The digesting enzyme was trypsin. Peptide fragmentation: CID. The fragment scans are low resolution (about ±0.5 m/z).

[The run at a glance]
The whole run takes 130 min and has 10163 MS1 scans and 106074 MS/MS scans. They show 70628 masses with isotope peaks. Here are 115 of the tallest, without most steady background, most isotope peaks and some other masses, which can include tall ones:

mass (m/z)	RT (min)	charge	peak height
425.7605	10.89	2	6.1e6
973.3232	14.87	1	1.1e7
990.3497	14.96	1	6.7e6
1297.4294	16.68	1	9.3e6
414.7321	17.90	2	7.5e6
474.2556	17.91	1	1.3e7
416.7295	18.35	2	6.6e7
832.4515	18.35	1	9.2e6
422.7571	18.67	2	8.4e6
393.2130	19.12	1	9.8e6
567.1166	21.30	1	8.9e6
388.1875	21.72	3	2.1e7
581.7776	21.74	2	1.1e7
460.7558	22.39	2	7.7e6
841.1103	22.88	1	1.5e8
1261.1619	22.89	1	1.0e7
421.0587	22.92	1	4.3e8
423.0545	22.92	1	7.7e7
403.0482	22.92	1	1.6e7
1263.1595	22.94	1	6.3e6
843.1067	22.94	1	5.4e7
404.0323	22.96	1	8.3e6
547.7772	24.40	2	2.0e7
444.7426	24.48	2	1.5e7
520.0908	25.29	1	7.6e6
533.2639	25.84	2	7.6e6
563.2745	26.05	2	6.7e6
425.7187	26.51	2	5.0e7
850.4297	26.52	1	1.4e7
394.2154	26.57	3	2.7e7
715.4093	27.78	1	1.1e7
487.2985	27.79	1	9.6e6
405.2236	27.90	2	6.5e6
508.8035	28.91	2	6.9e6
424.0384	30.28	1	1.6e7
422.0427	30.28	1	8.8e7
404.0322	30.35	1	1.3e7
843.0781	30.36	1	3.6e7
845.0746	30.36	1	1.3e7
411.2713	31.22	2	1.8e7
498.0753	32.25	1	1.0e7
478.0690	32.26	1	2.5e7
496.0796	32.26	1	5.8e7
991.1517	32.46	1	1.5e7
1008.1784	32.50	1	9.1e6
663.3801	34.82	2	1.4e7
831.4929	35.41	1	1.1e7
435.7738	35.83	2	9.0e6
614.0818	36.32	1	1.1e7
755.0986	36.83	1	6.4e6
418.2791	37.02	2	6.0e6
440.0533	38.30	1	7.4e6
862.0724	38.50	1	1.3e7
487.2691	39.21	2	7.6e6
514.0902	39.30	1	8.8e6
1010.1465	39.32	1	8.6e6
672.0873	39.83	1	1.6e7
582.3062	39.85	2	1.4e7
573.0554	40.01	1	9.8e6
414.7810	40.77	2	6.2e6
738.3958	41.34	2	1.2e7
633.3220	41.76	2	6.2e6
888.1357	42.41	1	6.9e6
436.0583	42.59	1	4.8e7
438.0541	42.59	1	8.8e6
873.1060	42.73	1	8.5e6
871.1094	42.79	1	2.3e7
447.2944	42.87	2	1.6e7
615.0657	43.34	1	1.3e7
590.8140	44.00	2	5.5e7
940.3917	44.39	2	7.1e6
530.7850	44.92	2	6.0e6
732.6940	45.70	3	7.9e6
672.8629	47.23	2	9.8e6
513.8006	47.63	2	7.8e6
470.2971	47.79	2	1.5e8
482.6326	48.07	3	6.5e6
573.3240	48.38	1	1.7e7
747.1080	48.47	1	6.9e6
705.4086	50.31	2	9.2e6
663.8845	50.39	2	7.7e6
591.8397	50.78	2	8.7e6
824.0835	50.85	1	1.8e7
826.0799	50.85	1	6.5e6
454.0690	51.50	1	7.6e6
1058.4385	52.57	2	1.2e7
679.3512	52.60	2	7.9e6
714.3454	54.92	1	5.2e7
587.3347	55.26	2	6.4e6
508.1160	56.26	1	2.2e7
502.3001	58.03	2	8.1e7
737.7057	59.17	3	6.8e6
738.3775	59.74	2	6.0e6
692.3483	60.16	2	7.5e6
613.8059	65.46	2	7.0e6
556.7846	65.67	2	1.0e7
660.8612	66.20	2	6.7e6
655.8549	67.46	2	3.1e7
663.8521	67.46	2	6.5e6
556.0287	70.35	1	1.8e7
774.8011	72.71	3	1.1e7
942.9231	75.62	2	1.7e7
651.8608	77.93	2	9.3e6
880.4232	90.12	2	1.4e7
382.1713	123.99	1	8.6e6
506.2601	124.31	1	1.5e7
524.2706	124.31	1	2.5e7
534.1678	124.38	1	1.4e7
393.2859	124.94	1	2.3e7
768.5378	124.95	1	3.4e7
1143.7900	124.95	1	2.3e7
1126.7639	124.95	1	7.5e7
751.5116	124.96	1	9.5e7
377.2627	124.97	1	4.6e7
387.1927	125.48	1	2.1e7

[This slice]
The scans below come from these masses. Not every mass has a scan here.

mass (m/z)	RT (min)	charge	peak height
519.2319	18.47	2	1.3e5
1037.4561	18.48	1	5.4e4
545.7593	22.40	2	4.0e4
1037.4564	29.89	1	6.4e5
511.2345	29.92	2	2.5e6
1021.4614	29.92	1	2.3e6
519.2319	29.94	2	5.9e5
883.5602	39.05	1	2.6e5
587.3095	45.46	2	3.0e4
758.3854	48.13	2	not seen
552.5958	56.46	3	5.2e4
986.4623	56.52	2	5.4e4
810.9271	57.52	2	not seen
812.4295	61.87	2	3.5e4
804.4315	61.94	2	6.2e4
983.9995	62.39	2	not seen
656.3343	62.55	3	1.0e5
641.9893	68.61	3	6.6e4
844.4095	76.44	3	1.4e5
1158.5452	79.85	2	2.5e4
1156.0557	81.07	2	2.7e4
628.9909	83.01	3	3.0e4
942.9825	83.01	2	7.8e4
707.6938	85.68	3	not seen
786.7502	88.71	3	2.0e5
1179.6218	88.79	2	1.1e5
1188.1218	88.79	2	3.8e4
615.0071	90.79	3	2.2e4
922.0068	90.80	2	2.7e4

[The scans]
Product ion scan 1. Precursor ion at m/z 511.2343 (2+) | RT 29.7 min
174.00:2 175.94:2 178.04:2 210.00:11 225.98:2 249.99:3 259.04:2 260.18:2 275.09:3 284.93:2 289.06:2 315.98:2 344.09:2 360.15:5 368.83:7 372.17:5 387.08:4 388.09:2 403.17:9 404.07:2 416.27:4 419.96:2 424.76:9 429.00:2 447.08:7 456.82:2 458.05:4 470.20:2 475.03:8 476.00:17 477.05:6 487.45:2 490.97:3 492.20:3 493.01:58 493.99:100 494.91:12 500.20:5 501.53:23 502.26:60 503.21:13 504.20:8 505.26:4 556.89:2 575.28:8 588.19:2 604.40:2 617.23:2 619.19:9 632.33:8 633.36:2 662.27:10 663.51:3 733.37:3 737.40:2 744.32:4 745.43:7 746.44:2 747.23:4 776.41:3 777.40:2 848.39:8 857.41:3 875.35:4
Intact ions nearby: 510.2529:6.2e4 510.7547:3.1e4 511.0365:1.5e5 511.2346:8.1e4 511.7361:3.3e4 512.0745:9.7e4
Leading candidate: [Acetyl]-MDASATGAGAK [0.99]
Assigned peaks:
174.00 2 none
175.94 2 none
178.04 2 none
210.00 11 none
225.98 2 none
249.99 3 none
259.04 2 none
260.18 2 none
275.09 3 y3
284.93 2 none
289.06 2 b2
315.98 2 none
344.09 2 none
360.15 5 b3
368.83 7 none
372.17 5 none
387.08 4 none
388.09 2 none
403.17 9 y5
404.07 2 y5 13C
416.27 4 none
419.96 2 none
424.76 9 y10^2
429.00 2 none
447.08 7 b4
456.82 2 none
458.05 4 none
470.20 2 none
475.03 8 none
476.00 17 none
477.05 6 none
487.45 2 none
490.97 3 none
492.20 3 none
493.01 58 none
493.99 100 none
494.91 12 none
500.20 5 b5-H2O
501.53 23 none
502.26 60 parent-H2O^2
503.21 13 none
504.20 8 y6
505.26 4 y6 13C
556.89 2 none
575.28 8 y7
588.19 2 none
604.40 2 none
617.23 2 none
619.19 9 b6
632.33 8 none
633.36 2 none
662.27 10 y8
663.51 3 none
733.37 3 y9
737.40 2 none
744.32 4 none
745.43 7 none
746.44 2 none
747.23 4 b8
776.41 3 none
777.40 2 none
848.39 8 y10
857.41 3 b10-H2O
875.35 4 b10

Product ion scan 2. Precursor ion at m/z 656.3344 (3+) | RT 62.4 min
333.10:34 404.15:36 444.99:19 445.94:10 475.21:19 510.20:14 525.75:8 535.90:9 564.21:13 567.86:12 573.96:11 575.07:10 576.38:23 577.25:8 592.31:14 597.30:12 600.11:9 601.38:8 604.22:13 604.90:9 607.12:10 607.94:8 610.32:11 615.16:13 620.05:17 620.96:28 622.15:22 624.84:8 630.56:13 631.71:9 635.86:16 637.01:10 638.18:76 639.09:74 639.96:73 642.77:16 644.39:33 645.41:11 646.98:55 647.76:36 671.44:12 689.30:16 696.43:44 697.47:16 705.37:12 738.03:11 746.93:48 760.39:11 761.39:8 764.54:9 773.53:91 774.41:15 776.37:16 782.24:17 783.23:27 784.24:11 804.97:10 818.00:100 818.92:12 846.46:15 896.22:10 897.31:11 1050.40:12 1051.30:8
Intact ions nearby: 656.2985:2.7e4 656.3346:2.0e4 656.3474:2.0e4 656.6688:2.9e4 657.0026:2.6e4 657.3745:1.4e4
Leading candidate: FTLTTC[Carbamidomethyl]TPEGVAITAAGTR [0.90]
Assigned peaks:
333.10 34 y3
404.15 36 y4
444.99 19 none
445.94 10 none
475.21 19 y5
510.20 14 none
525.75 8 none
535.90 9 none
564.21 13 b5
567.86 12 none
573.96 11 none
575.07 10 none
576.38 23 y6
577.25 8 y6 13C
592.31 14 none
597.30 12 none
600.11 9 none
601.38 8 none
604.22 13 b11^2
604.90 9 none
607.12 10 none
607.94 8 none
610.32 11 none
615.16 13 none
620.05 17 none
620.96 28 none
622.15 22 none
624.84 8 none
630.56 13 none
631.71 9 none
635.86 16 none
637.01 10 none
638.18 76 none
639.09 74 none
639.96 73 none
642.77 16 none
644.39 33 none
645.41 11 none
646.98 55 none
647.76 36 none
671.44 12 none
689.30 16 y7
696.43 44 b13^2
697.47 16 none
705.37 12 none
738.03 11 none
746.93 48 b14^2
760.39 11 y8
761.39 8 none
764.54 9 none
773.53 91 b15-H2O^2
774.41 15 none
776.37 16 none
782.24 17 b15^2
783.23 27 none
784.24 11 none
804.97 10 none
818.00 100 b16^2
818.92 12 none
846.46 15 b17^2
896.22 10 none
897.31 11 none
1050.40 12 none
1051.30 8 none

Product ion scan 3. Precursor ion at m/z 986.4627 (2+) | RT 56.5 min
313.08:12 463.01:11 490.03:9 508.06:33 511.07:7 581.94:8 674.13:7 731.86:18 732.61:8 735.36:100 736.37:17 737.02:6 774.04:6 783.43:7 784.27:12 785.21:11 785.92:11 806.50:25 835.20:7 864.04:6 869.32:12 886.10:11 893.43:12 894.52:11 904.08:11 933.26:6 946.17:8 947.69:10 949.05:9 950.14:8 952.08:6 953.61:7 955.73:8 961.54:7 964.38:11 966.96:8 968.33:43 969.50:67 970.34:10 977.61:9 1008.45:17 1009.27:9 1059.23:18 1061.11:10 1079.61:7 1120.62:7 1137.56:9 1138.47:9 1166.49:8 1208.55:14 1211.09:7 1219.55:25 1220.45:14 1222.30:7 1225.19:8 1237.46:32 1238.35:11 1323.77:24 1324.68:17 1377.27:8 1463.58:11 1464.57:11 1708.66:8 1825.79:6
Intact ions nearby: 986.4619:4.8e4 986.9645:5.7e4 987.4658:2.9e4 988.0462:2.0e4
Leading candidate: VTFTAEDAEDSAPSSAFVK [0.99]
Assigned peaks:
313.08 12 none
463.01 11 none
490.03 9 none
508.06 33 none
511.07 7 none
581.94 8 none
674.13 7 none
731.86 18 none
732.61 8 none
735.36 100 y7
736.37 17 none
737.02 6 none
774.04 6 none
783.43 7 none
784.27 12 none
785.21 11 none
785.92 11 none
806.50 25 y8
835.20 7 b8
864.04 6 none
869.32 12 none
886.10 11 none
893.43 12 y9
894.52 11 none
904.08 11 none
933.26 6 none
946.17 8 none
947.69 10 none
949.05 9 none
950.14 8 none
952.08 6 none
953.61 7 none
955.73 8 none
961.54 7 none
964.38 11 b9
966.96 8 none
968.33 43 none
969.50 67 none
970.34 10 none
977.61 9 parent-H2O^2
1008.45 17 y10
1009.27 9 y10 13C
1059.23 18 none
1061.11 10 none
1079.61 7 b10
1120.62 7 y11-NH3
1137.56 9 y11
1138.47 9 none
1166.49 8 b11
1208.55 14 y12
1211.09 7 none
1219.55 25 b12-H2O
1220.45 14 b12-H2O 13C
1222.30 7 none
1225.19 8 none
1237.46 32 b12
1238.35 11 b12 13C
1323.77 24 none
1324.68 17 none
1377.27 8 none
1463.58 11 none
1464.57 11 none
1708.66 8 b17-H2O
1825.79 6 b18

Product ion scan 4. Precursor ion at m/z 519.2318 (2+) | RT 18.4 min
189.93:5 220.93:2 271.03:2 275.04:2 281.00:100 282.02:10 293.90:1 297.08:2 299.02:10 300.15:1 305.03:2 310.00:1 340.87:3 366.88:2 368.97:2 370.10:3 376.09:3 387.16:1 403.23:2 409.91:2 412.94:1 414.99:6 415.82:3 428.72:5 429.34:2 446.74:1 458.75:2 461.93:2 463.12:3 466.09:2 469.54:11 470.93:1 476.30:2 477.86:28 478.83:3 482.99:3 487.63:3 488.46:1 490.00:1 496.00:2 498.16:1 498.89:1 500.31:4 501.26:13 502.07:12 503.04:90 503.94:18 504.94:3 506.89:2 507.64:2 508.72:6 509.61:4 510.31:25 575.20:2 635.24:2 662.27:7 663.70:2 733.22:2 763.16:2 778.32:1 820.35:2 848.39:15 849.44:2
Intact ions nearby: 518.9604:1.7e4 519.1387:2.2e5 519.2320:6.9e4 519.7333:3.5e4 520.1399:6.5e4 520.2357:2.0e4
Compared with scan 1, this peptide measures about 16.00 Da heavier. Shared peaks include scan 1's y8 and y10. Shifted by that mass: that scan's b3 to 376.09, b4 to 463.12, b8 to 763.16.
Leading candidate: [Acetyl]-M[Oxidation]DASATGAGAK [0.99]
Assigned peaks:
189.93 5 b1
220.93 2 none
271.03 2 none
275.04 2 none
281.00 100 none
282.02 10 none
293.90 1 none
297.08 2 none
299.02 10 none
300.15 1 none
305.03 2 none
310.00 1 none
340.87 3 none
366.88 2 none
368.97 2 none
370.10 3 none
376.09 3 b3
387.16 1 none
403.23 2 none
409.91 2 none
412.94 1 none
414.99 6 none
415.82 3 none
428.72 5 none
429.34 2 none
446.74 1 none
458.75 2 none
461.93 2 none
463.12 3 b4
466.09 2 none
469.54 11 none
470.93 1 none
476.30 2 none
477.86 28 none
478.83 3 none
482.99 3 none
487.63 3 none
488.46 1 none
490.00 1 none
496.00 2 none
498.16 1 none
498.89 1 none
500.31 4 none
501.26 13 none
502.07 12 none
503.04 90 none
503.94 18 none
504.94 3 none
506.89 2 none
507.64 2 none
508.72 6 none
509.61 4 none
510.31 25 parent-H2O^2
575.20 2 none
635.24 2 none
662.27 7 y8
663.70 2 none
733.22 2 none
763.16 2 b8
778.32 1 none
820.35 2 none
848.39 15 y10
849.44 2 y10 13C

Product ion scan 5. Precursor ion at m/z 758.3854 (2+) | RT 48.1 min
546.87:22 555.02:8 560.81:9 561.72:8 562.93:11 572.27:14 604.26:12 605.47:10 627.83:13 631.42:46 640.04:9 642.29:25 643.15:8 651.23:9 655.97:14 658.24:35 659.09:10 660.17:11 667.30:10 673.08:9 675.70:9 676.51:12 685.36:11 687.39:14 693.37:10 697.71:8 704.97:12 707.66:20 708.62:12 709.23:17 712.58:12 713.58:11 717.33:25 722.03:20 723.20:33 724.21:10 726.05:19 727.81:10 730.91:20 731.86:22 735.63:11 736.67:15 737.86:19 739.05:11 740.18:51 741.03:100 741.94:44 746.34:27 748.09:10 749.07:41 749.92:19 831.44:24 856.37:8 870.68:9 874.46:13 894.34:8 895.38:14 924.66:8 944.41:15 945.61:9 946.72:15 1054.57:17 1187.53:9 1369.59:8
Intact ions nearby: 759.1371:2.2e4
Leading candidate: SIQNEINIDDVQK [0.99]
Assigned peaks:
546.87 22 none
555.02 8 none
560.81 9 none
561.72 8 none
562.93 11 none
572.27 14 b5
604.26 12 y5
605.47 10 none
627.83 13 none
631.42 46 none
640.04 9 none
642.29 25 none
643.15 8 none
651.23 9 none
655.97 14 none
658.24 35 y11^2
659.09 10 none
660.17 11 none
667.30 10 b6-H2O
673.08 9 none
675.70 9 none
676.51 12 none
685.36 11 b6
687.39 14 none
693.37 10 none
697.71 8 none
704.97 12 none
707.66 20 none
708.62 12 none
709.23 17 none
712.58 12 none
713.58 11 none
717.33 25 y6
722.03 20 none
723.20 33 none
724.21 10 none
726.05 19 none
727.81 10 none
730.91 20 none
731.86 22 none
735.63 11 none
736.67 15 none
737.86 19 none
739.05 11 none
740.18 51 none
741.03 100 none
741.94 44 none
746.34 27 none
748.09 10 none
749.07 41 parent-H2O^2
749.92 19 none
831.44 24 y7
856.37 8 none
870.68 9 none
874.46 13 none
894.34 8 none
895.38 14 b8-NH3
924.66 8 none
944.41 15 y8
945.61 9 y8 13C
946.72 15 none
1054.57 17 none
1187.53 9 y10
1369.59 8 b12

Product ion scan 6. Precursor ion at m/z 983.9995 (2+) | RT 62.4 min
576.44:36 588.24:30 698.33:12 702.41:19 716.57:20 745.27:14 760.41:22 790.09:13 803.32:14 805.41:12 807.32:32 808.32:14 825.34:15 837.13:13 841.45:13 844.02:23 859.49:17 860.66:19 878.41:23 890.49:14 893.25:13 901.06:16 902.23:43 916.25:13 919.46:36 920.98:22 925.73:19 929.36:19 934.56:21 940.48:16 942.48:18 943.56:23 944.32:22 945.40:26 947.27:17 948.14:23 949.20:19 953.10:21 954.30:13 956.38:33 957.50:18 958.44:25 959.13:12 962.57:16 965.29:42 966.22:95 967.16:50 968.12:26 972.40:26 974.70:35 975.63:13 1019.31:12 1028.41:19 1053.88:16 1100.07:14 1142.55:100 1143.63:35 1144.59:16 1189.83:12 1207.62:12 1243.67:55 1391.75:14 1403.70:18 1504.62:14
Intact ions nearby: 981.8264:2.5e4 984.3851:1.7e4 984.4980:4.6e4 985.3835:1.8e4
Leading candidate: FTLTTC[Carbamidomethyl]TPEGVAITAAGTR [0.99]
Assigned peaks:
576.44 36 y6
588.24 30 none
698.33 12 none
702.41 19 y14^2
716.57 20 none
745.27 14 none
760.41 22 y8
790.09 13 none
803.32 14 none
805.41 12 none
807.32 32 b7-H2O
808.32 14 b7-H2O 13C
825.34 15 b7
837.13 13 none
841.45 13 y9-H2O
844.02 23 none
859.49 17 y9
860.66 19 none
878.41 23 none
890.49 14 none
893.25 13 none
901.06 16 none
902.23 43 none
916.25 13 none
919.46 36 none
920.98 22 none
925.73 19 none
929.36 19 none
934.56 21 none
940.48 16 none
942.48 18 none
943.56 23 none
944.32 22 none
945.40 26 none
947.27 17 none
948.14 23 none
949.20 19 none
953.10 21 none
954.30 13 none
956.38 33 none
957.50 18 none
958.44 25 none
959.13 12 none
962.57 16 none
965.29 42 none
966.22 95 none
967.16 50 none
968.12 26 none
972.40 26 none
974.70 35 parent-H2O^2
975.63 13 none
1019.31 12 none
1028.41 19 none
1053.88 16 none
1100.07 14 none
1142.55 100 y12
1143.63 35 y12 13C
1144.59 16 none
1189.83 12 none
1207.62 12 b11
1243.67 55 y13
1391.75 14 b13
1403.70 18 y14
1504.62 14 y15

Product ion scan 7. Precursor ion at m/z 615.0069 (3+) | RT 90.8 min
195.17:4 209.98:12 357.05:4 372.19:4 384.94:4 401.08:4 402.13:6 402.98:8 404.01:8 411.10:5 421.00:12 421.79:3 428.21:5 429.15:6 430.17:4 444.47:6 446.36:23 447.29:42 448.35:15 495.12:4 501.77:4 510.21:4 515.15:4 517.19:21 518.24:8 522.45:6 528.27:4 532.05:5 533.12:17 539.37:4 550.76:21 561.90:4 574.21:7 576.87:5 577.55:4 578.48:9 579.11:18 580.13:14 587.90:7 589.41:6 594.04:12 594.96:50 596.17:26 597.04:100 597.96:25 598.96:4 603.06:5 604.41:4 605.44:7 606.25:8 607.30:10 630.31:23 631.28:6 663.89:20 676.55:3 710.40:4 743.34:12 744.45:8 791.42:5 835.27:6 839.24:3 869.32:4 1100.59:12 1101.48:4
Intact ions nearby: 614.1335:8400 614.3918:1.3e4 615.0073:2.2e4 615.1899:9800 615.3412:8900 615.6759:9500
Leading candidate: FNLNVQAVDVLLDNIR [0.90]
Assigned peaks:
195.17 4 none
209.98 12 none
357.05 4 b3-H2O
372.19 4 none
384.94 4 none
401.08 4 none
402.13 6 y3
402.98 8 none
404.01 8 none
411.10 5 none
421.00 12 none
421.79 3 none
428.21 5 none
429.15 6 none
430.17 4 none
444.47 6 none
446.36 23 none
447.29 42 none
448.35 15 none
495.12 4 none
501.77 4 none
510.21 4 none
515.15 4 none
517.19 21 y4
518.24 8 y4 13C
522.45 6 none
528.27 4 none
532.05 5 none
533.12 17 none
539.37 4 none
550.76 21 b10^2
561.90 4 none
574.21 7 none
576.87 5 none
577.55 4 none
578.48 9 none
579.11 18 none
580.13 14 none
587.90 7 none
589.41 6 none
594.04 12 none
594.96 50 none
596.17 26 none
597.04 100 none
597.96 25 none
598.96 4 none
603.06 5 none
604.41 4 none
605.44 7 none
606.25 8 none
607.30 10 b11^2
630.31 23 y5
631.28 6 y5 13C
663.89 20 b12^2
676.55 3 none
710.40 4 none
743.34 12 y6
744.45 8 none
791.42 5 y14^2
835.27 6 none
839.24 3 none
869.32 4 none
1100.59 12 b10
1101.48 4 b10 13C

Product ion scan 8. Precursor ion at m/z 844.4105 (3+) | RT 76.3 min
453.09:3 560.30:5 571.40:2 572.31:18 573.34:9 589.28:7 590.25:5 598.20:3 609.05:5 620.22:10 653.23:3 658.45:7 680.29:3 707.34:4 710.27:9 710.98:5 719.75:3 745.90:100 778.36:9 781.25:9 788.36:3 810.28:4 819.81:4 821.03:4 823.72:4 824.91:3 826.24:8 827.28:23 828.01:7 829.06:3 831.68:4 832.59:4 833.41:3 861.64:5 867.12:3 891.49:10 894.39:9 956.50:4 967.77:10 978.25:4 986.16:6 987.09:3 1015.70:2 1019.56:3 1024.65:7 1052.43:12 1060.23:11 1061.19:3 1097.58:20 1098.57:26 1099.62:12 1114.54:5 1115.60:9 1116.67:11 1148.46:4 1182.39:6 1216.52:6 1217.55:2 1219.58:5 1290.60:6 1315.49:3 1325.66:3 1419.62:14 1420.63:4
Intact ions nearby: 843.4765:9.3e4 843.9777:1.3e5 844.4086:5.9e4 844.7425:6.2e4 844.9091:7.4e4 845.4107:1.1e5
Leading candidate: APMIANPDFKDDPYIYAFDSLK [0.90]
Assigned peaks:
453.09 3 none
560.30 5 none
571.40 2 none
572.31 18 none
573.34 9 none
589.28 7 none
590.25 5 none
598.20 3 b6
609.05 5 none
620.22 10 none
653.23 3 none
658.45 7 none
680.29 3 y6
707.34 4 none
710.27 9 none
710.98 5 none
719.75 3 none
745.90 100 none
778.36 9 none
781.25 9 none
788.36 3 none
810.28 4 b8
819.81 4 none
821.03 4 none
823.72 4 none
824.91 3 none
826.24 8 none
827.28 23 none
828.01 7 none
829.06 3 none
831.68 4 none
832.59 4 none
833.41 3 none
861.64 5 y14^2
867.12 3 none
891.49 10 none
894.39 9 none
956.50 4 y8
967.77 10 y16^2
978.25 4 none
986.16 6 none
987.09 3 none
1015.70 2 none
1019.56 3 none
1024.65 7 y17^2
1052.43 12 none
1060.23 11 y18^2
1061.19 3 none
1097.58 20 none
1098.57 26 none
1099.62 12 none
1114.54 5 none
1115.60 9 none
1116.67 11 y19^2
1148.46 4 none
1182.39 6 none
1216.52 6 y10
1217.55 2 y10 13C
1219.58 5 none
1290.60 6 none
1315.49 3 b12
1325.66 3 none
1419.62 14 none
1420.63 4 none

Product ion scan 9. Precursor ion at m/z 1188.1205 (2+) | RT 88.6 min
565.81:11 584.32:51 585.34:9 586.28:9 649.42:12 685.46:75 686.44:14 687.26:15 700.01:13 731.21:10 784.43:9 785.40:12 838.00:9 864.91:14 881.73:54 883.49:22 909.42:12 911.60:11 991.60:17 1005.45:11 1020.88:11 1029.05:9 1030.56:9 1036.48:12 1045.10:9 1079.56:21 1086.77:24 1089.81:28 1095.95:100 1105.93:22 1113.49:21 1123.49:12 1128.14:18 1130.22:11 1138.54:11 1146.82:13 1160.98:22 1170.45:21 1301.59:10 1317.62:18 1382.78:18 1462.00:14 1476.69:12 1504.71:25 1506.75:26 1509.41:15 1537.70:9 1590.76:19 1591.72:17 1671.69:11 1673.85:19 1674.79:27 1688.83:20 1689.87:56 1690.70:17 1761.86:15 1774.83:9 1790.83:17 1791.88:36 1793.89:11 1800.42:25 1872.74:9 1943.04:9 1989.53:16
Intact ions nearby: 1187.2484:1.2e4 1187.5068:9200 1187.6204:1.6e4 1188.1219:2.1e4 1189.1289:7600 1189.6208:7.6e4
Leading candidate: AIPSIM[Oxidation]EIYNLDDVVTPAQLR as its M+1 isotope [0.70]; AIPSIM[Oxidation]EIYN[Deamidated]LDDVVTPAQLR [0.15]; other [0.15]
A deamidated peptide is hard to tell from a heavier isotope of the unmodified one.
Assigned peaks, assuming the first:
565.81 11 none
584.32 51 y5
585.34 9 y5 13C
586.28 9 none
649.42 12 none
685.46 75 y6
686.44 14 y6 13C
687.26 15 none
700.01 13 none
731.21 10 none
784.43 9 y7
785.40 12 none
838.00 9 none
864.91 14 none
881.73 54 none
883.49 22 y8
909.42 12 none
911.60 11 none
991.60 17 none
1005.45 11 none
1020.88 11 none
1029.05 9 none
1030.56 9 none
1036.48 12 none
1045.10 9 none
1079.56 21 none
1086.77 24 none
1089.81 28 none
1095.95 100 y19^2
1105.93 22 none
1113.49 21 y10
1123.49 12 none
1128.14 18 none
1130.22 11 none
1138.54 11 none
1146.82 13 none
1160.98 22 none
1170.45 21 none
1301.59 10 none
1317.62 18 none
1382.78 18 none
1462.00 14 none
1476.69 12 none
1504.71 25 none
1506.75 26 none
1509.41 15 none
1537.70 9 none
1590.76 19 b14
1591.72 17 b14 13C
1671.69 11 none
1673.85 19 none
1674.79 27 none
1688.83 20 none
1689.87 56 b15
1690.70 17 b15 13C
1761.86 15 none
1774.83 9 none
1790.83 17 b16
1791.88 36 none
1793.89 11 none
1800.42 25 none
1872.74 9 none
1943.04 9 none
1989.53 16 none

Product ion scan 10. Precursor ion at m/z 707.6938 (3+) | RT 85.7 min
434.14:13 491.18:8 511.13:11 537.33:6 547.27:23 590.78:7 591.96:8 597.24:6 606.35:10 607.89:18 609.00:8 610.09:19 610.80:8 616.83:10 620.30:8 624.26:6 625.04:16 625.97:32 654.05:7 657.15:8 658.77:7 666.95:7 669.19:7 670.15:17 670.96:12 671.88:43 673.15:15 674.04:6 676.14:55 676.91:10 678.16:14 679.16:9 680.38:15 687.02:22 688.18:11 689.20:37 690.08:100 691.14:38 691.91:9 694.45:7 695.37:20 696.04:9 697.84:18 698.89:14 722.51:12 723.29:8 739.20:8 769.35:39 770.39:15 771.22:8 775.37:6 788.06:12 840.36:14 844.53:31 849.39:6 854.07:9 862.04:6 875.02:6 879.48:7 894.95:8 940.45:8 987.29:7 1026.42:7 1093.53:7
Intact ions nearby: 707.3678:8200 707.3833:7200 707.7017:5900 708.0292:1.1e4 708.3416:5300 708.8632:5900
Leading candidate: VTITGTSEAIQAAEAMIMQR [0.90]
Assigned peaks:
434.14 13 y3
491.18 8 none
511.13 11 none
537.33 6 none
547.27 23 y4
590.78 7 none
591.96 8 none
597.24 6 none
606.35 10 none
607.89 18 none
609.00 8 none
610.09 19 none
610.80 8 none
616.83 10 none
620.30 8 none
624.26 6 none
625.04 16 none
625.97 32 none
654.05 7 none
657.15 8 none
658.77 7 none
666.95 7 y12^2
669.19 7 none
670.15 17 none
670.96 12 none
671.88 43 none
673.15 15 none
674.04 6 none
676.14 55 none
676.91 10 none
678.16 14 y5
679.16 9 none
680.38 15 none
687.02 22 b14^2
688.18 11 none
689.20 37 none
690.08 100 none
691.14 38 none
691.91 9 none
694.45 7 none
695.37 20 none
696.04 9 none
697.84 18 none
698.89 14 none
722.51 12 b15^2 or y13-H2O^2
723.29 8 none
739.20 8 none
769.35 39 none
770.39 15 none
771.22 8 none
775.37 6 none
788.06 12 b16^2
840.36 14 none
844.53 31 b17^2
849.39 6 none
854.07 9 y16^2
862.04 6 none
875.02 6 none
879.48 7 none
894.95 8 none
940.45 8 none
987.29 7 none
1026.42 7 none
1093.53 7 none

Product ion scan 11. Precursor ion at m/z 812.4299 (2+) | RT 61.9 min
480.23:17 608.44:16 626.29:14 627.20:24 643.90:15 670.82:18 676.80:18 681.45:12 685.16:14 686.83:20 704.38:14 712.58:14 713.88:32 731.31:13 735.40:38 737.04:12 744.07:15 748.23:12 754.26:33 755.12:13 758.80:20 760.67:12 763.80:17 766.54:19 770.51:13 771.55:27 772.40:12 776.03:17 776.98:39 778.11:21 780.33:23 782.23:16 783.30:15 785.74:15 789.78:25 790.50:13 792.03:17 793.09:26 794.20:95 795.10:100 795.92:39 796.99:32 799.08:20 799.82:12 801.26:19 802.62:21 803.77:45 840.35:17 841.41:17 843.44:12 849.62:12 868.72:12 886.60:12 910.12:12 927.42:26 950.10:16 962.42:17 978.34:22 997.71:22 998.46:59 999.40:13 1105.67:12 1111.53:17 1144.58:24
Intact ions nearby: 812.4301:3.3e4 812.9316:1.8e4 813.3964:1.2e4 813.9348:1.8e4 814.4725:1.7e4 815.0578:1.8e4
Leading candidate: LLGGATIASGGVM[Oxidation]PNIH [0.99]
Assigned peaks:
480.23 17 y4
608.44 16 b7-H2O
626.29 14 b7
627.20 24 y5
643.90 15 none
670.82 18 y14^2
676.80 18 none
681.45 12 none
685.16 14 none
686.83 20 none
704.38 14 none
712.58 14 none
713.88 32 none
731.31 13 none
735.40 38 none
737.04 12 none
744.07 15 none
748.23 12 none
754.26 33 none
755.12 13 none
758.80 20 none
760.67 12 none
763.80 17 none
766.54 19 none
770.51 13 none
771.55 27 none
772.40 12 none
776.03 17 none
776.98 39 none
778.11 21 none
780.33 23 none
782.23 16 none
783.30 15 none
785.74 15 none
789.78 25 none
790.50 13 none
792.03 17 none
793.09 26 none
794.20 95 none
795.10 100 none
795.92 39 none
796.99 32 none
799.08 20 none
799.82 12 none
801.26 19 none
802.62 21 none
803.77 45 parent-H2O^2
840.35 17 y8
841.41 17 b10
843.44 12 none
849.62 12 none
868.72 12 none
886.60 12 none
910.12 12 none
927.42 26 y9
950.10 16 none
962.42 17 none
978.34 22 none
997.71 22 none
998.46 59 y10
999.40 13 y10 13C
1105.67 12 none
1111.53 17 y11
1144.58 24 b13

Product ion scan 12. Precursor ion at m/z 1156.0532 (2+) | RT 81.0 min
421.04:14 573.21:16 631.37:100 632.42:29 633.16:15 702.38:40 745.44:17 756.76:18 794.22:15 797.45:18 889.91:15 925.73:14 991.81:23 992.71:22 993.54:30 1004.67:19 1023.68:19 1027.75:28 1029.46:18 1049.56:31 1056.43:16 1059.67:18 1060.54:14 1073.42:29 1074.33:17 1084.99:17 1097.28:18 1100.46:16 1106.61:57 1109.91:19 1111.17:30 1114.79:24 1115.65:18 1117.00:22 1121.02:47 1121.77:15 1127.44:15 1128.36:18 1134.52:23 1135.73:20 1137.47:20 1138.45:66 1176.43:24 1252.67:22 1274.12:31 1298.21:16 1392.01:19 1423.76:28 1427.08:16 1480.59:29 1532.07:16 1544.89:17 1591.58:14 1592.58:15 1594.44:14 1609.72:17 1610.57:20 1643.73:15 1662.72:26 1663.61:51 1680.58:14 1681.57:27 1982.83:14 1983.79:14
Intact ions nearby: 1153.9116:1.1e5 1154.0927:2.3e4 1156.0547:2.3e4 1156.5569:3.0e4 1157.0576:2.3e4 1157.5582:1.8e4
Leading candidate: NTLPLEYSEEC[Carbamidomethyl]SWAPIFVR [0.99]
Assigned peaks:
421.04 14 y3
573.21 16 none
631.37 100 y5
632.42 29 y5 13C
633.16 15 none
702.38 40 y6
745.44 17 none
756.76 18 none
794.22 15 none
797.45 18 none
889.91 15 none
925.73 14 none
991.81 23 none
992.71 22 none
993.54 30 none
1004.67 19 none
1023.68 19 none
1027.75 28 none
1029.46 18 b9-H2O
1049.56 31 none
1056.43 16 none
1059.67 18 none
1060.54 14 none
1073.42 29 none
1074.33 17 none
1084.99 17 none
1097.28 18 none
1100.46 16 none
1106.61 57 none
1109.91 19 none
1111.17 30 none
1114.79 24 none
1115.65 18 none
1117.00 22 none
1121.02 47 none
1121.77 15 none
1127.44 15 none
1128.36 18 none
1134.52 23 none
1135.73 20 none
1137.47 20 none
1138.45 66 none
1176.43 24 b10
1252.67 22 none
1274.12 31 none
1298.21 16 none
1392.01 19 none
1423.76 28 b12
1427.08 16 none
1480.59 29 y12
1532.07 16 none
1544.89 17 none
1591.58 14 b13-H2O
1592.58 15 none
1594.44 14 none
1609.72 17 b13
1610.57 20 b13 13C
1643.73 15 y13
1662.72 26 b14-H2O
1663.61 51 b14-NH3
1680.58 14 b14
1681.57 27 none
1982.83 14 y16
1983.79 14 y16 13C

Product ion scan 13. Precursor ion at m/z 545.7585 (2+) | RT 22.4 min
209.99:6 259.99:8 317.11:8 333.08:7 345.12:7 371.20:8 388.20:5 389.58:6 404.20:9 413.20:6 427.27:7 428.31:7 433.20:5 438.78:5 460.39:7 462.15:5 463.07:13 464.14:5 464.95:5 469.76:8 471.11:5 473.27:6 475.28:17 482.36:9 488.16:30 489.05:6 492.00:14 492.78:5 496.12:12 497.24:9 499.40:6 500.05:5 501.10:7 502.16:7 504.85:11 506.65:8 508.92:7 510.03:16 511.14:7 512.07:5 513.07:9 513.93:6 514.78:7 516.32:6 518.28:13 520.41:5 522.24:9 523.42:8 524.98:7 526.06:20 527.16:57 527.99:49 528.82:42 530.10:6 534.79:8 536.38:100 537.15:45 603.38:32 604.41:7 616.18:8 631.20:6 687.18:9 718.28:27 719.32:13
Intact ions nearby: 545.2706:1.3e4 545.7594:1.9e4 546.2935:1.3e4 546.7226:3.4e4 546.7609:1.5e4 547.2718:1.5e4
Leading candidate: SGDLDGASAAAR [0.80]; other [0.20]
Assigned peaks:
209.99 6 none
259.99 8 b3
317.11 8 y3
333.08 7 none
345.12 7 a4
371.20 8 y4-NH3
388.20 5 y4
389.58 6 none
404.20 9 none
413.20 6 none
427.27 7 none
428.31 7 none
433.20 5 none
438.78 5 none
460.39 7 none
462.15 5 none
463.07 13 none
464.14 5 none
464.95 5 none
469.76 8 none
471.11 5 none
473.27 6 none
475.28 17 y5
482.36 9 none
488.16 30 b5
489.05 6 b5 13C
492.00 14 none
492.78 5 none
496.12 12 none
497.24 9 none
499.40 6 none
500.05 5 none
501.10 7 none
502.16 7 none
504.85 11 none
506.65 8 none
508.92 7 none
510.03 16 none
511.14 7 none
512.07 5 none
513.07 9 none
513.93 6 none
514.78 7 none
516.32 6 none
518.28 13 none
520.41 5 none
522.24 9 none
523.42 8 none
524.98 7 none
526.06 20 none
527.16 57 b6-H2O
527.99 49 none
528.82 42 none
530.10 6 none
534.79 8 none
536.38 100 parent-H2O^2
537.15 45 none
603.38 32 y7
604.41 7 y7 13C
616.18 8 b7
631.20 6 none
687.18 9 none
718.28 27 y8
719.32 13 y8 13C

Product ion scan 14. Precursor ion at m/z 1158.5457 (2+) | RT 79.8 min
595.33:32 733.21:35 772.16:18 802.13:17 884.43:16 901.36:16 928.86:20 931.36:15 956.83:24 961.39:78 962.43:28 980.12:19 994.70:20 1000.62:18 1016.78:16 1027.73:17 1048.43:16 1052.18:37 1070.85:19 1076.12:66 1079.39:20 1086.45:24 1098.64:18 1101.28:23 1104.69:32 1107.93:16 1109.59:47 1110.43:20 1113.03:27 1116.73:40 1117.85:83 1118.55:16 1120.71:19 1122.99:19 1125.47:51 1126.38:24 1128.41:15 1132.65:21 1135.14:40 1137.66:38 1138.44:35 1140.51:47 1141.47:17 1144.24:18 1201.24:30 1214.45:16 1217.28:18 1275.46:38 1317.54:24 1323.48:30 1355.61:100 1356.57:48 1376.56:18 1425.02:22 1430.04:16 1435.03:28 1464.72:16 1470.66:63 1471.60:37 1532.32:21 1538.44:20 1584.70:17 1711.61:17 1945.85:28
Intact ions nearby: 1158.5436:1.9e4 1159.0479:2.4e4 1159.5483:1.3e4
Leading candidate: VC[Carbamidomethyl]C[Carbamidomethyl]LSIIDPGDSDIINATPAGQ [0.90]
Assigned peaks:
595.33 32 none
733.21 35 b6
772.16 18 none
802.13 17 none
884.43 16 y9
901.36 16 none
928.86 20 none
931.36 15 none
956.83 24 none
961.39 78 b8
962.43 28 b8 13C
980.12 19 none
994.70 20 none
1000.62 18 none
1016.78 16 none
1027.73 17 none
1048.43 16 none
1052.18 37 none
1070.85 19 none
1076.12 66 none
1079.39 20 none
1086.45 24 y11
1098.64 18 none
1101.28 23 none
1104.69 32 none
1107.93 16 none
1109.59 47 none
1110.43 20 none
1113.03 27 none
1116.73 40 none
1117.85 83 none
1118.55 16 none
1120.71 19 none
1122.99 19 none
1125.47 51 none
1126.38 24 none
1128.41 15 none
1132.65 21 none
1135.14 40 none
1137.66 38 none
1138.44 35 none
1140.51 47 none
1141.47 17 none
1144.24 18 none
1201.24 30 none
1214.45 16 none
1217.28 18 none
1275.46 38 none
1317.54 24 b12
1323.48 30 none
1355.61 100 y14
1356.57 48 y14 13C
1376.56 18 none
1425.02 22 none
1430.04 16 none
1435.03 28 none
1464.72 16 none
1470.66 63 y15
1471.60 37 y15 13C
1532.32 21 none
1538.44 20 none
1584.70 17 none
1711.61 17 none
1945.85 28 none

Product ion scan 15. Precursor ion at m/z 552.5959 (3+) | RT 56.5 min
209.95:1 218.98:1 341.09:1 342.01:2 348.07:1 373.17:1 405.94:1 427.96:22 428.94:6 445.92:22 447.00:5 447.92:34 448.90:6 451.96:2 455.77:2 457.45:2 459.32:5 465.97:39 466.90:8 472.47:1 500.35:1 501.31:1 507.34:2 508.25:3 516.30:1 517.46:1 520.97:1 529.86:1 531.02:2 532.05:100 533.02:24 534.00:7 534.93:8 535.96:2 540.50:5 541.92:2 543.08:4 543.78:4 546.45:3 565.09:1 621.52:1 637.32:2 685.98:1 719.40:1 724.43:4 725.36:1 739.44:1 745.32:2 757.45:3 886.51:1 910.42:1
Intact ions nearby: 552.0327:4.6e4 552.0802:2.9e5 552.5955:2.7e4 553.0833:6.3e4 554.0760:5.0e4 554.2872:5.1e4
Leading candidate: QRDETDWSEIFTK as its M+1 isotope [0.70]; other [0.30]
Assigned peaks:
209.95 1 none
218.98 1 none
341.09 1 none
342.01 2 none
348.07 1 none
373.17 1 none
405.94 1 none
427.96 22 none
428.94 6 none
445.92 22 none
447.00 5 none
447.92 34 none
448.90 6 none
451.96 2 none
455.77 2 none
457.45 2 none
459.32 5 none
465.97 39 b7^2
466.90 8 none
472.47 1 none
500.35 1 none
501.31 1 none
507.34 2 none
508.25 3 y4
516.30 1 none
517.46 1 none
520.97 1 none
529.86 1 none
531.02 2 none
532.05 100 none
533.02 24 none
534.00 7 none
534.93 8 none
535.96 2 none
540.50 5 none
541.92 2 none
543.08 4 none
543.78 4 none
546.45 3 parent-H2O^3
565.09 1 none
621.52 1 none
637.32 2 none
685.98 1 none
719.40 1 none
724.43 4 y6
725.36 1 y6 13C
739.44 1 none
745.32 2 b6
757.45 3 none
886.51 1 none
910.42 1 none

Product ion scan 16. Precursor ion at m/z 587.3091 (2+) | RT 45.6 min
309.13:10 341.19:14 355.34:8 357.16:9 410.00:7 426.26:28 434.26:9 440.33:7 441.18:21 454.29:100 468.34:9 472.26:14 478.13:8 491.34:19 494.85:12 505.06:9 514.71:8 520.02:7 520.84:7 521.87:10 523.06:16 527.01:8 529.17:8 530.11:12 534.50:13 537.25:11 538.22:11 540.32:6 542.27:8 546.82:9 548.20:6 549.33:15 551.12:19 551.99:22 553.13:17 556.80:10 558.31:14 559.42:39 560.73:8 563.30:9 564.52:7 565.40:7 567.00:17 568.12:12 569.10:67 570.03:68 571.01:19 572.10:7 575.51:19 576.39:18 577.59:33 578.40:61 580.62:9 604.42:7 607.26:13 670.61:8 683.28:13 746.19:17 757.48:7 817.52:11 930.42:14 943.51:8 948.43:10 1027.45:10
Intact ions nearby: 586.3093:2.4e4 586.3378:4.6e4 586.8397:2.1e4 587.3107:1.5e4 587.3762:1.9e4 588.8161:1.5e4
Leading candidate: DQLAAALGSAEK [0.99]
Assigned peaks:
309.13 10 none
341.19 14 none
355.34 8 none
357.16 9 b3
410.00 7 b4-H2O
426.26 28 none
434.26 9 y4
440.33 7 none
441.18 21 none
454.29 100 none
468.34 9 none
472.26 14 none
478.13 8 none
491.34 19 y5
494.85 12 none
505.06 9 none
514.71 8 none
520.02 7 none
520.84 7 y11-H2O^2
521.87 10 none
523.06 16 none
527.01 8 none
529.17 8 none
530.11 12 none
534.50 13 none
537.25 11 none
538.22 11 none
540.32 6 none
542.27 8 none
546.82 9 none
548.20 6 none
549.33 15 none
551.12 19 none
551.99 22 none
553.13 17 none
556.80 10 none
558.31 14 none
559.42 39 none
560.73 8 none
563.30 9 none
564.52 7 none
565.40 7 none
567.00 17 none
568.12 12 none
569.10 67 none
570.03 68 b6
571.01 19 b6 13C
572.10 7 none
575.51 19 none
576.39 18 none
577.59 33 none
578.40 61 parent-H2O^2
580.62 9 none
604.42 7 y6
607.26 13 none
670.61 8 none
683.28 13 b7
746.19 17 y8
757.48 7 none
817.52 11 y9
930.42 14 y10
943.51 8 none
948.43 10 none
1027.45 10 b11

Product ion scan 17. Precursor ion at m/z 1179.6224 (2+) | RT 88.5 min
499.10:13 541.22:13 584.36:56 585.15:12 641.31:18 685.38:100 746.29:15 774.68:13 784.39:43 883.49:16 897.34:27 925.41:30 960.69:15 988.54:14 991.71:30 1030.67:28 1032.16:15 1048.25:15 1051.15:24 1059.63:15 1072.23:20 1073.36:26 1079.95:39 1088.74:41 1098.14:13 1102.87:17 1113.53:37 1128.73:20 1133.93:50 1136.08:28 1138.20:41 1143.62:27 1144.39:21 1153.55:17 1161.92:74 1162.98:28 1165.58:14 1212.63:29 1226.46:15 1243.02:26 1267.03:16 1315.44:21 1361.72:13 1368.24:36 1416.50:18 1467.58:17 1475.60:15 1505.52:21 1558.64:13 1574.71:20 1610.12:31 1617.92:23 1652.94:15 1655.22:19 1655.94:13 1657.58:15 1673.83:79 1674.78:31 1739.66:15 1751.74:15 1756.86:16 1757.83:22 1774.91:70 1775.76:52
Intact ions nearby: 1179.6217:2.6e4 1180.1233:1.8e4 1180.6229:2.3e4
Leading candidate: AIPSIMEIYNLDDVVTPAQLR [0.90]
Assigned peaks:
499.10 13 none
541.22 13 none
584.36 56 y5
585.15 12 none
641.31 18 none
685.38 100 y6
746.29 15 none
774.68 13 none
784.39 43 y7
883.49 16 y8
897.34 27 none
925.41 30 none
960.69 15 none
988.54 14 none
991.71 30 none
1030.67 28 none
1032.16 15 none
1048.25 15 none
1051.15 24 none
1059.63 15 none
1072.23 20 none
1073.36 26 none
1079.95 39 none
1088.74 41 none
1098.14 13 none
1102.87 17 none
1113.53 37 y10
1128.73 20 none
1133.93 50 none
1136.08 28 none
1138.20 41 none
1143.62 27 none
1144.39 21 none
1153.55 17 none
1161.92 74 none
1162.98 28 none
1165.58 14 none
1212.63 29 none
1226.46 15 none
1243.02 26 none
1267.03 16 none
1315.44 21 none
1361.72 13 none
1368.24 36 none
1416.50 18 none
1467.58 17 none
1475.60 15 b13
1505.52 21 none
1558.64 13 none
1574.71 20 b14
1610.12 31 none
1617.92 23 none
1652.94 15 none
1655.22 19 none
1655.94 13 none
1657.58 15 none
1673.83 79 b15
1674.78 31 b15 13C
1739.66 15 none
1751.74 15 none
1756.86 16 b16-H2O
1757.83 22 b16-NH3
1774.91 70 b16
1775.76 52 b16 13C

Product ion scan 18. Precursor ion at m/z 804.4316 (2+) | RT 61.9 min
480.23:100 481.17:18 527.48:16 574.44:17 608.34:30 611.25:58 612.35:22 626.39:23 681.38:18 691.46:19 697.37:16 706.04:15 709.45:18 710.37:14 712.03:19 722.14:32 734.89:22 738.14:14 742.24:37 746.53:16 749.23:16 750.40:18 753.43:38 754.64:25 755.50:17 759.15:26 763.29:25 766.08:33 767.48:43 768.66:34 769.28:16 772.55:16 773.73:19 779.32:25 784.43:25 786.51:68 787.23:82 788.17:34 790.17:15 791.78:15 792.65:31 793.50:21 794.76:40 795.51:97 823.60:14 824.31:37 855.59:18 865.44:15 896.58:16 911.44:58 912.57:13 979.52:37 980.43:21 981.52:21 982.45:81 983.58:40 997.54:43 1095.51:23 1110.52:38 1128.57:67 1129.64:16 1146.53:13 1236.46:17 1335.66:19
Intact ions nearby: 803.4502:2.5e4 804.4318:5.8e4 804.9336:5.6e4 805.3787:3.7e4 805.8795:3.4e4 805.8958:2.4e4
Compared with scan 11, this peptide measures about 16.00 Da lighter. The peaks in common include scan 11's b7 and y4. Shifted by that mass: that scan's b13 to 1128.57, y5 to 611.25, y8 to 824.31, y9 to 911.44, y10 to 982.45.
Leading candidate: LLGGATIASGGVMPNIH [0.99]
Assigned peaks:
480.23 100 y4
481.17 18 y4 13C
527.48 16 none
574.44 17 none
608.34 30 b7-H2O
611.25 58 y5
612.35 22 y5 13C
626.39 23 b7
681.38 18 none
691.46 19 y15^2
697.37 16 b8
706.04 15 none
709.45 18 none
710.37 14 y6
712.03 19 none
722.14 32 none
734.89 22 none
738.14 14 none
742.24 37 none
746.53 16 none
749.23 16 none
750.40 18 none
753.43 38 none
754.64 25 none
755.50 17 none
759.15 26 none
763.29 25 none
766.08 33 none
767.48 43 y7
768.66 34 none
769.28 16 none
772.55 16 none
773.73 19 none
779.32 25 none
784.43 25 b9
786.51 68 none
787.23 82 none
788.17 34 none
790.17 15 none
791.78 15 none
792.65 31 none
793.50 21 none
794.76 40 none
795.51 97 parent-H2O^2
823.60 14 none
824.31 37 y8
855.59 18 none
865.44 15 none
896.58 16 none
911.44 58 y9
912.57 13 y9 13C
979.52 37 b12-H2O
980.43 21 b12-H2O 13C
981.52 21 none
982.45 81 y10
983.58 40 y10 13C
997.54 43 b12
1095.51 23 y11
1110.52 38 none
1128.57 67 b13
1129.64 16 b13 13C
1146.53 13 none
1236.46 17 none
1335.66 19 none

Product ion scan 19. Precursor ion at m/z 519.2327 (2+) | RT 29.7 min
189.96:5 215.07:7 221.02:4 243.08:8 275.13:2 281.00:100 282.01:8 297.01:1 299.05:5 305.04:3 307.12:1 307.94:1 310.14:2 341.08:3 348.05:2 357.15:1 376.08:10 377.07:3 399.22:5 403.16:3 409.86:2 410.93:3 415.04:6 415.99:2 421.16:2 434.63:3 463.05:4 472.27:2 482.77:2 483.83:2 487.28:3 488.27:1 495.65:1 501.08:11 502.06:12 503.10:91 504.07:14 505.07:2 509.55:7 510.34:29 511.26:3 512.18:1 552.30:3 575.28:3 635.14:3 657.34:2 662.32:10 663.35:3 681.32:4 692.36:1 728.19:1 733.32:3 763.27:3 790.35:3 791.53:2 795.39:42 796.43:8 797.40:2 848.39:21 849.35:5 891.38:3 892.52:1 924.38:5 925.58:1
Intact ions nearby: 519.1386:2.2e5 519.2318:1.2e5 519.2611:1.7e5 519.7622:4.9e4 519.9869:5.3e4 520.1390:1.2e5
Same precursor as scan 4, but 11 min later. Shared peaks include scan 4's b1, b3, b4, b8, y8 and y10.
Leading candidate: [Acetyl]-M[Oxidation]DASATGAGAK [0.99]
Assigned peaks:
189.96 5 b1
215.07 7 none
221.02 4 none
243.08 8 none
275.13 2 y3
281.00 100 none
282.01 8 none
297.01 1 none
299.05 5 none
305.04 3 b2
307.12 1 none
307.94 1 none
310.14 2 none
341.08 3 none
348.05 2 none
357.15 1 none
376.08 10 b3
377.07 3 b3 13C
399.22 5 none
403.16 3 y5
409.86 2 none
410.93 3 none
415.04 6 none
415.99 2 none
421.16 2 none
434.63 3 none
463.05 4 b4
472.27 2 none
482.77 2 none
483.83 2 none
487.28 3 y6-NH3
488.27 1 y6-NH3 13C
495.65 1 none
501.08 11 none
502.06 12 none
503.10 91 none
504.07 14 none
505.07 2 none
509.55 7 none
510.34 29 parent-H2O^2
511.26 3 none
512.18 1 none
552.30 3 none
575.28 3 y7
635.14 3 b6
657.34 2 none
662.32 10 y8
663.35 3 y8 13C
681.32 4 none
692.36 1 none
728.19 1 none
733.32 3 y9
763.27 3 b8
790.35 3 none
791.53 2 none
795.39 42 none
796.43 8 none
797.40 2 none
848.39 21 y10
849.35 5 y10 13C
891.38 3 b10
892.52 1 b10 13C
924.38 5 none
925.58 1 none

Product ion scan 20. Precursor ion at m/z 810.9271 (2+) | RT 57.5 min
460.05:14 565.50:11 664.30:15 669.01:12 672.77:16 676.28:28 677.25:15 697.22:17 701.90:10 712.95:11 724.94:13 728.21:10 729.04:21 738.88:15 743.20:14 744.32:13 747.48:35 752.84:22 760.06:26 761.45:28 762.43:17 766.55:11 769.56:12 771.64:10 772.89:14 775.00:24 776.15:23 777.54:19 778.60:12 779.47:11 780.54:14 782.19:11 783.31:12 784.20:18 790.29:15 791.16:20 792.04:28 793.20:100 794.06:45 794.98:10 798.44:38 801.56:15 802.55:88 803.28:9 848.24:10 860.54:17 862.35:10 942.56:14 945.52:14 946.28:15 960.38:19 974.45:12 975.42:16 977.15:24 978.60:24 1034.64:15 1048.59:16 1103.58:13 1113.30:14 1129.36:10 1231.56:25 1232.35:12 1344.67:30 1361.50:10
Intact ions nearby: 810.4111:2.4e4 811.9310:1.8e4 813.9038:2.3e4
Leading candidate: YIIEQNLASEAELK [0.99]
Assigned peaks:
460.05 14 none
565.50 11 none
664.30 15 none
669.01 12 none
672.77 16 none
676.28 28 y6
677.25 15 y6 13C
697.22 17 none
701.90 10 none
712.95 11 none
724.94 13 none
728.21 10 none
729.04 21 none
738.88 15 none
743.20 14 none
744.32 13 none
747.48 35 y7
752.84 22 none
760.06 26 none
761.45 28 b6
762.43 17 b6 13C
766.55 11 none
769.56 12 none
771.64 10 none
772.89 14 none
775.00 24 none
776.15 23 none
777.54 19 none
778.60 12 none
779.47 11 none
780.54 14 none
782.19 11 none
783.31 12 none
784.20 18 none
790.29 15 none
791.16 20 none
792.04 28 none
793.20 100 none
794.06 45 none
794.98 10 none
798.44 38 none
801.56 15 none
802.55 88 none
803.28 9 none
848.24 10 none
860.54 17 y8
862.35 10 none
942.56 14 none
945.52 14 b8
946.28 15 none
960.38 19 none
974.45 12 y9
975.42 16 none
977.15 24 none
978.60 24 none
1034.64 15 none
1048.59 16 none
1103.58 13 none
1113.30 14 none
1129.36 10 none
1231.56 25 y11
1232.35 12 none
1344.67 30 y12
1361.50 10 b12

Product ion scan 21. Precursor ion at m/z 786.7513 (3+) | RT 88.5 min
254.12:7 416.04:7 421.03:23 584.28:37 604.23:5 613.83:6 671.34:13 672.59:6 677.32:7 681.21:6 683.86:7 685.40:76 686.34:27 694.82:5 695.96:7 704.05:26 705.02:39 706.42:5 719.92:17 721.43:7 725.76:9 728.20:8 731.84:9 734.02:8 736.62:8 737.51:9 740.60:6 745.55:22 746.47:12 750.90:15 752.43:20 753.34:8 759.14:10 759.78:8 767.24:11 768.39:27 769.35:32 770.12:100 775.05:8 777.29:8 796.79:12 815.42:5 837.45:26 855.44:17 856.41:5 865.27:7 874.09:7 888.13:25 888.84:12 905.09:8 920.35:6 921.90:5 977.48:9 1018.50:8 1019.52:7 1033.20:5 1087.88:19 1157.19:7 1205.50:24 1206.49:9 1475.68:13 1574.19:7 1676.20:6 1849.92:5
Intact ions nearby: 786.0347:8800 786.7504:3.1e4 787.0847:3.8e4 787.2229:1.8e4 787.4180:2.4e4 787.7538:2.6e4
Same neutral mass as scan 17, in a different charge state and at about the same time. Shared peaks include scan 17's b13, y5 and y6.
Leading candidate: AIPSIMEIYNLDDVVTPAQLR [0.90]
Assigned peaks:
254.12 7 a3
416.04 7 none
421.03 23 none
584.28 37 y5
604.23 5 none
613.83 6 y11^2
671.34 13 y12^2
672.59 6 none
677.32 7 none
681.21 6 b12^2
683.86 7 none
685.40 76 y6
686.34 27 y6 13C
694.82 5 none
695.96 7 none
704.05 26 none
705.02 39 none
706.42 5 none
719.92 17 none
721.43 7 none
725.76 9 none
728.20 8 none
731.84 9 none
734.02 8 none
736.62 8 none
737.51 9 none
740.60 6 none
745.55 22 none
746.47 12 none
750.90 15 none
752.43 20 y13^2
753.34 8 none
759.14 10 none
759.78 8 none
767.24 11 none
768.39 27 none
769.35 32 none
770.12 100 none
775.05 8 none
777.29 8 none
796.79 12 none
815.42 5 none
837.45 26 b15^2 or b8-H2O
855.44 17 b8
856.41 5 b8 13C
865.27 7 none
874.09 7 none
888.13 25 b16^2
888.84 12 none
905.09 8 none
920.35 6 none
921.90 5 none
977.48 9 none
1018.50 8 b9
1019.52 7 none
1033.20 5 none
1087.88 19 y19^2
1157.19 7 none
1205.50 24 none
1206.49 9 none
1475.68 13 b13
1574.19 7 none
1676.20 6 none
1849.92 5 none

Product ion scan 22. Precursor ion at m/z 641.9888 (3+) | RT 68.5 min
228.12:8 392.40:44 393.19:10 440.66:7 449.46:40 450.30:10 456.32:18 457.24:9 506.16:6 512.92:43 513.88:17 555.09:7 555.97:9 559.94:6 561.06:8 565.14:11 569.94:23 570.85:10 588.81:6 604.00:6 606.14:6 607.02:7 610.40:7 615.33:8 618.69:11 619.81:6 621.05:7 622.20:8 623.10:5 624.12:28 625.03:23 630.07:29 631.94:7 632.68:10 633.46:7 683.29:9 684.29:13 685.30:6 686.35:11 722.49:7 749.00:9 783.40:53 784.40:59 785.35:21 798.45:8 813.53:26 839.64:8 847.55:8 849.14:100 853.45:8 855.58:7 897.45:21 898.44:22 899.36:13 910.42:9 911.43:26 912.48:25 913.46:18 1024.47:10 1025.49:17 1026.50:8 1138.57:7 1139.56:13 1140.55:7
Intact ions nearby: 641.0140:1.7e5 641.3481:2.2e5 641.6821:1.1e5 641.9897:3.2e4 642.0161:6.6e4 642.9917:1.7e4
Leading candidate: VDNKLSEIKNTMEQM[Oxidation]K [0.50]; VDNKLSEIKNTM[Oxidation]EQMK [0.50]
Same sequence; the site is what is uncertain.
Assigned peaks, assuming the first:
228.12 8 none
392.40 44 y6^2
393.19 10 none
440.66 7 none
449.46 40 y7^2
450.30 10 none
456.32 18 none
457.24 9 none
506.16 6 none
512.92 43 y8^2
513.88 17 none
555.09 7 none
555.97 9 none
559.94 6 none
561.06 8 none
565.14 11 none
569.94 23 y9^2
570.85 10 none
588.81 6 none
604.00 6 none
606.14 6 none
607.02 7 none
610.40 7 none
615.33 8 none
618.69 11 none
619.81 6 none
621.05 7 none
622.20 8 none
623.10 5 none
624.12 28 none
625.03 23 none
630.07 29 none
631.94 7 none
632.68 10 none
633.46 7 none
683.29 9 none
684.29 13 none
685.30 6 none
686.35 11 none
722.49 7 none
749.00 9 none
783.40 53 y6
784.40 59 none
785.35 21 none
798.45 8 y13^2
813.53 26 none
839.64 8 none
847.55 8 none
849.14 100 none
853.45 8 none
855.58 7 y14^2
897.45 21 y7
898.44 22 none
899.36 13 none
910.42 9 none
911.43 26 none
912.48 25 none
913.46 18 none
1024.47 10 none
1025.49 17 y8
1026.50 8 y8 13C
1138.57 7 y9
1139.56 13 none
1140.55 7 none

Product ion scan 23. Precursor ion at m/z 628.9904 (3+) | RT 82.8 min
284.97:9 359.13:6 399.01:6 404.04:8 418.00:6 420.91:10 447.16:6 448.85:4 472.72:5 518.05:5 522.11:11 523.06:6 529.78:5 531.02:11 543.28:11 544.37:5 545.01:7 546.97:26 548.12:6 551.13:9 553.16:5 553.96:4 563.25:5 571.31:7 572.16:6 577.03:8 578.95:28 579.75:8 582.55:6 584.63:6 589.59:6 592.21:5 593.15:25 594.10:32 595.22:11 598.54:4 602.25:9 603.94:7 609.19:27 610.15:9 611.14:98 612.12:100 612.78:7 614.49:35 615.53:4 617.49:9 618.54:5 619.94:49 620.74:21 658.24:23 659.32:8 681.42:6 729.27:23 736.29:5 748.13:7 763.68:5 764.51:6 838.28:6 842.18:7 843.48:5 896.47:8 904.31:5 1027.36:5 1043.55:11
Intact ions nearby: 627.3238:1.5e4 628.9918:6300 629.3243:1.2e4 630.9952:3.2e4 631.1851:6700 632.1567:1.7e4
Leading candidate: DPILGVTEAFLADPSPDK [0.90]
Assigned peaks:
284.97 9 none
359.13 6 y3
399.01 6 none
404.04 8 none
418.00 6 none
420.91 10 none
447.16 6 none
448.85 4 b9^2
472.72 5 none
518.05 5 none
522.11 11 none
523.06 6 none
529.78 5 none
531.02 11 y10^2
543.28 11 y5
544.37 5 none
545.01 7 none
546.97 26 none
548.12 6 none
551.13 9 none
553.16 5 none
553.96 4 none
563.25 5 none
571.31 7 none
572.16 6 none
577.03 8 none
578.95 28 b11^2
579.75 8 none
582.55 6 none
584.63 6 none
589.59 6 none
592.21 5 none
593.15 25 none
594.10 32 none
595.22 11 none
598.54 4 none
602.25 9 none
603.94 7 none
609.19 27 none
610.15 9 none
611.14 98 none
612.12 100 none
612.78 7 none
614.49 35 b12^2
615.53 4 none
617.49 9 none
618.54 5 none
619.94 49 none
620.74 21 none
658.24 23 y6
659.32 8 y6 13C
681.42 6 none
729.27 23 y7
736.29 5 none
748.13 7 none
763.68 5 none
764.51 6 none
838.28 6 none
842.18 7 none
843.48 5 none
896.47 8 b9
904.31 5 none
1027.36 5 none
1043.55 11 b10

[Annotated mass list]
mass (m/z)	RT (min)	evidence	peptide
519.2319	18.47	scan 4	[Acetyl]-M[Oxidation]DASATGAGAK
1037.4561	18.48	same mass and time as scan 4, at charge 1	[Acetyl]-M[Oxidation]DASATGAGAK
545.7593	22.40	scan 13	SGDLDGASAAAR (uncertain)
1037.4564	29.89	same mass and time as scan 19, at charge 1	[Acetyl]-M[Oxidation]DASATGAGAK
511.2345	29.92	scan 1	[Acetyl]-MDASATGAGAK
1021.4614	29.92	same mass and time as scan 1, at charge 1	[Acetyl]-MDASATGAGAK
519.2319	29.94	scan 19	[Acetyl]-M[Oxidation]DASATGAGAK
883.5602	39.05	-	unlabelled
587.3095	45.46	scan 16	DQLAAALGSAEK
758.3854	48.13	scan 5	SIQNEINIDDVQK
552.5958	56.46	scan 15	QRDETDWSEIFTK as its M+1 isotope (uncertain)
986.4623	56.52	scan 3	VTFTAEDAEDSAPSSAFVK
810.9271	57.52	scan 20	YIIEQNLASEAELK
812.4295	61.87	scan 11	LLGGATIASGGVM[Oxidation]PNIH
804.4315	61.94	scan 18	LLGGATIASGGVMPNIH
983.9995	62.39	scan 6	FTLTTC[Carbamidomethyl]TPEGVAITAAGTR
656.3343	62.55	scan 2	FTLTTC[Carbamidomethyl]TPEGVAITAAGTR
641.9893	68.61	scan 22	VDNKLSEIKNTMEQM[Oxidation]K (site uncertain)
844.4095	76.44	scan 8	APMIANPDFKDDPYIYAFDSLK
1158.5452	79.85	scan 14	VC[Carbamidomethyl]C[Carbamidomethyl]LSIIDPGDSDIINATPAGQ
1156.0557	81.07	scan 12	NTLPLEYSEEC[Carbamidomethyl]SWAPIFVR
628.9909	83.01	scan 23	DPILGVTEAFLADPSPDK
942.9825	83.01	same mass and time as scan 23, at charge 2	DPILGVTEAFLADPSPDK
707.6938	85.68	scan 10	VTITGTSEAIQAAEAMIMQR
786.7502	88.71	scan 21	AIPSIMEIYNLDDVVTPAQLR
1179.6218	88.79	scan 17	AIPSIMEIYNLDDVVTPAQLR
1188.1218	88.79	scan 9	AIPSIM[Oxidation]EIYNLDDVVTPAQLR as its M+1 isotope (uncertain)
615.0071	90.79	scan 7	FNLNVQAVDVLLDNIR
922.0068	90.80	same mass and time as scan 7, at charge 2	FNLNVQAVDVLLDNIR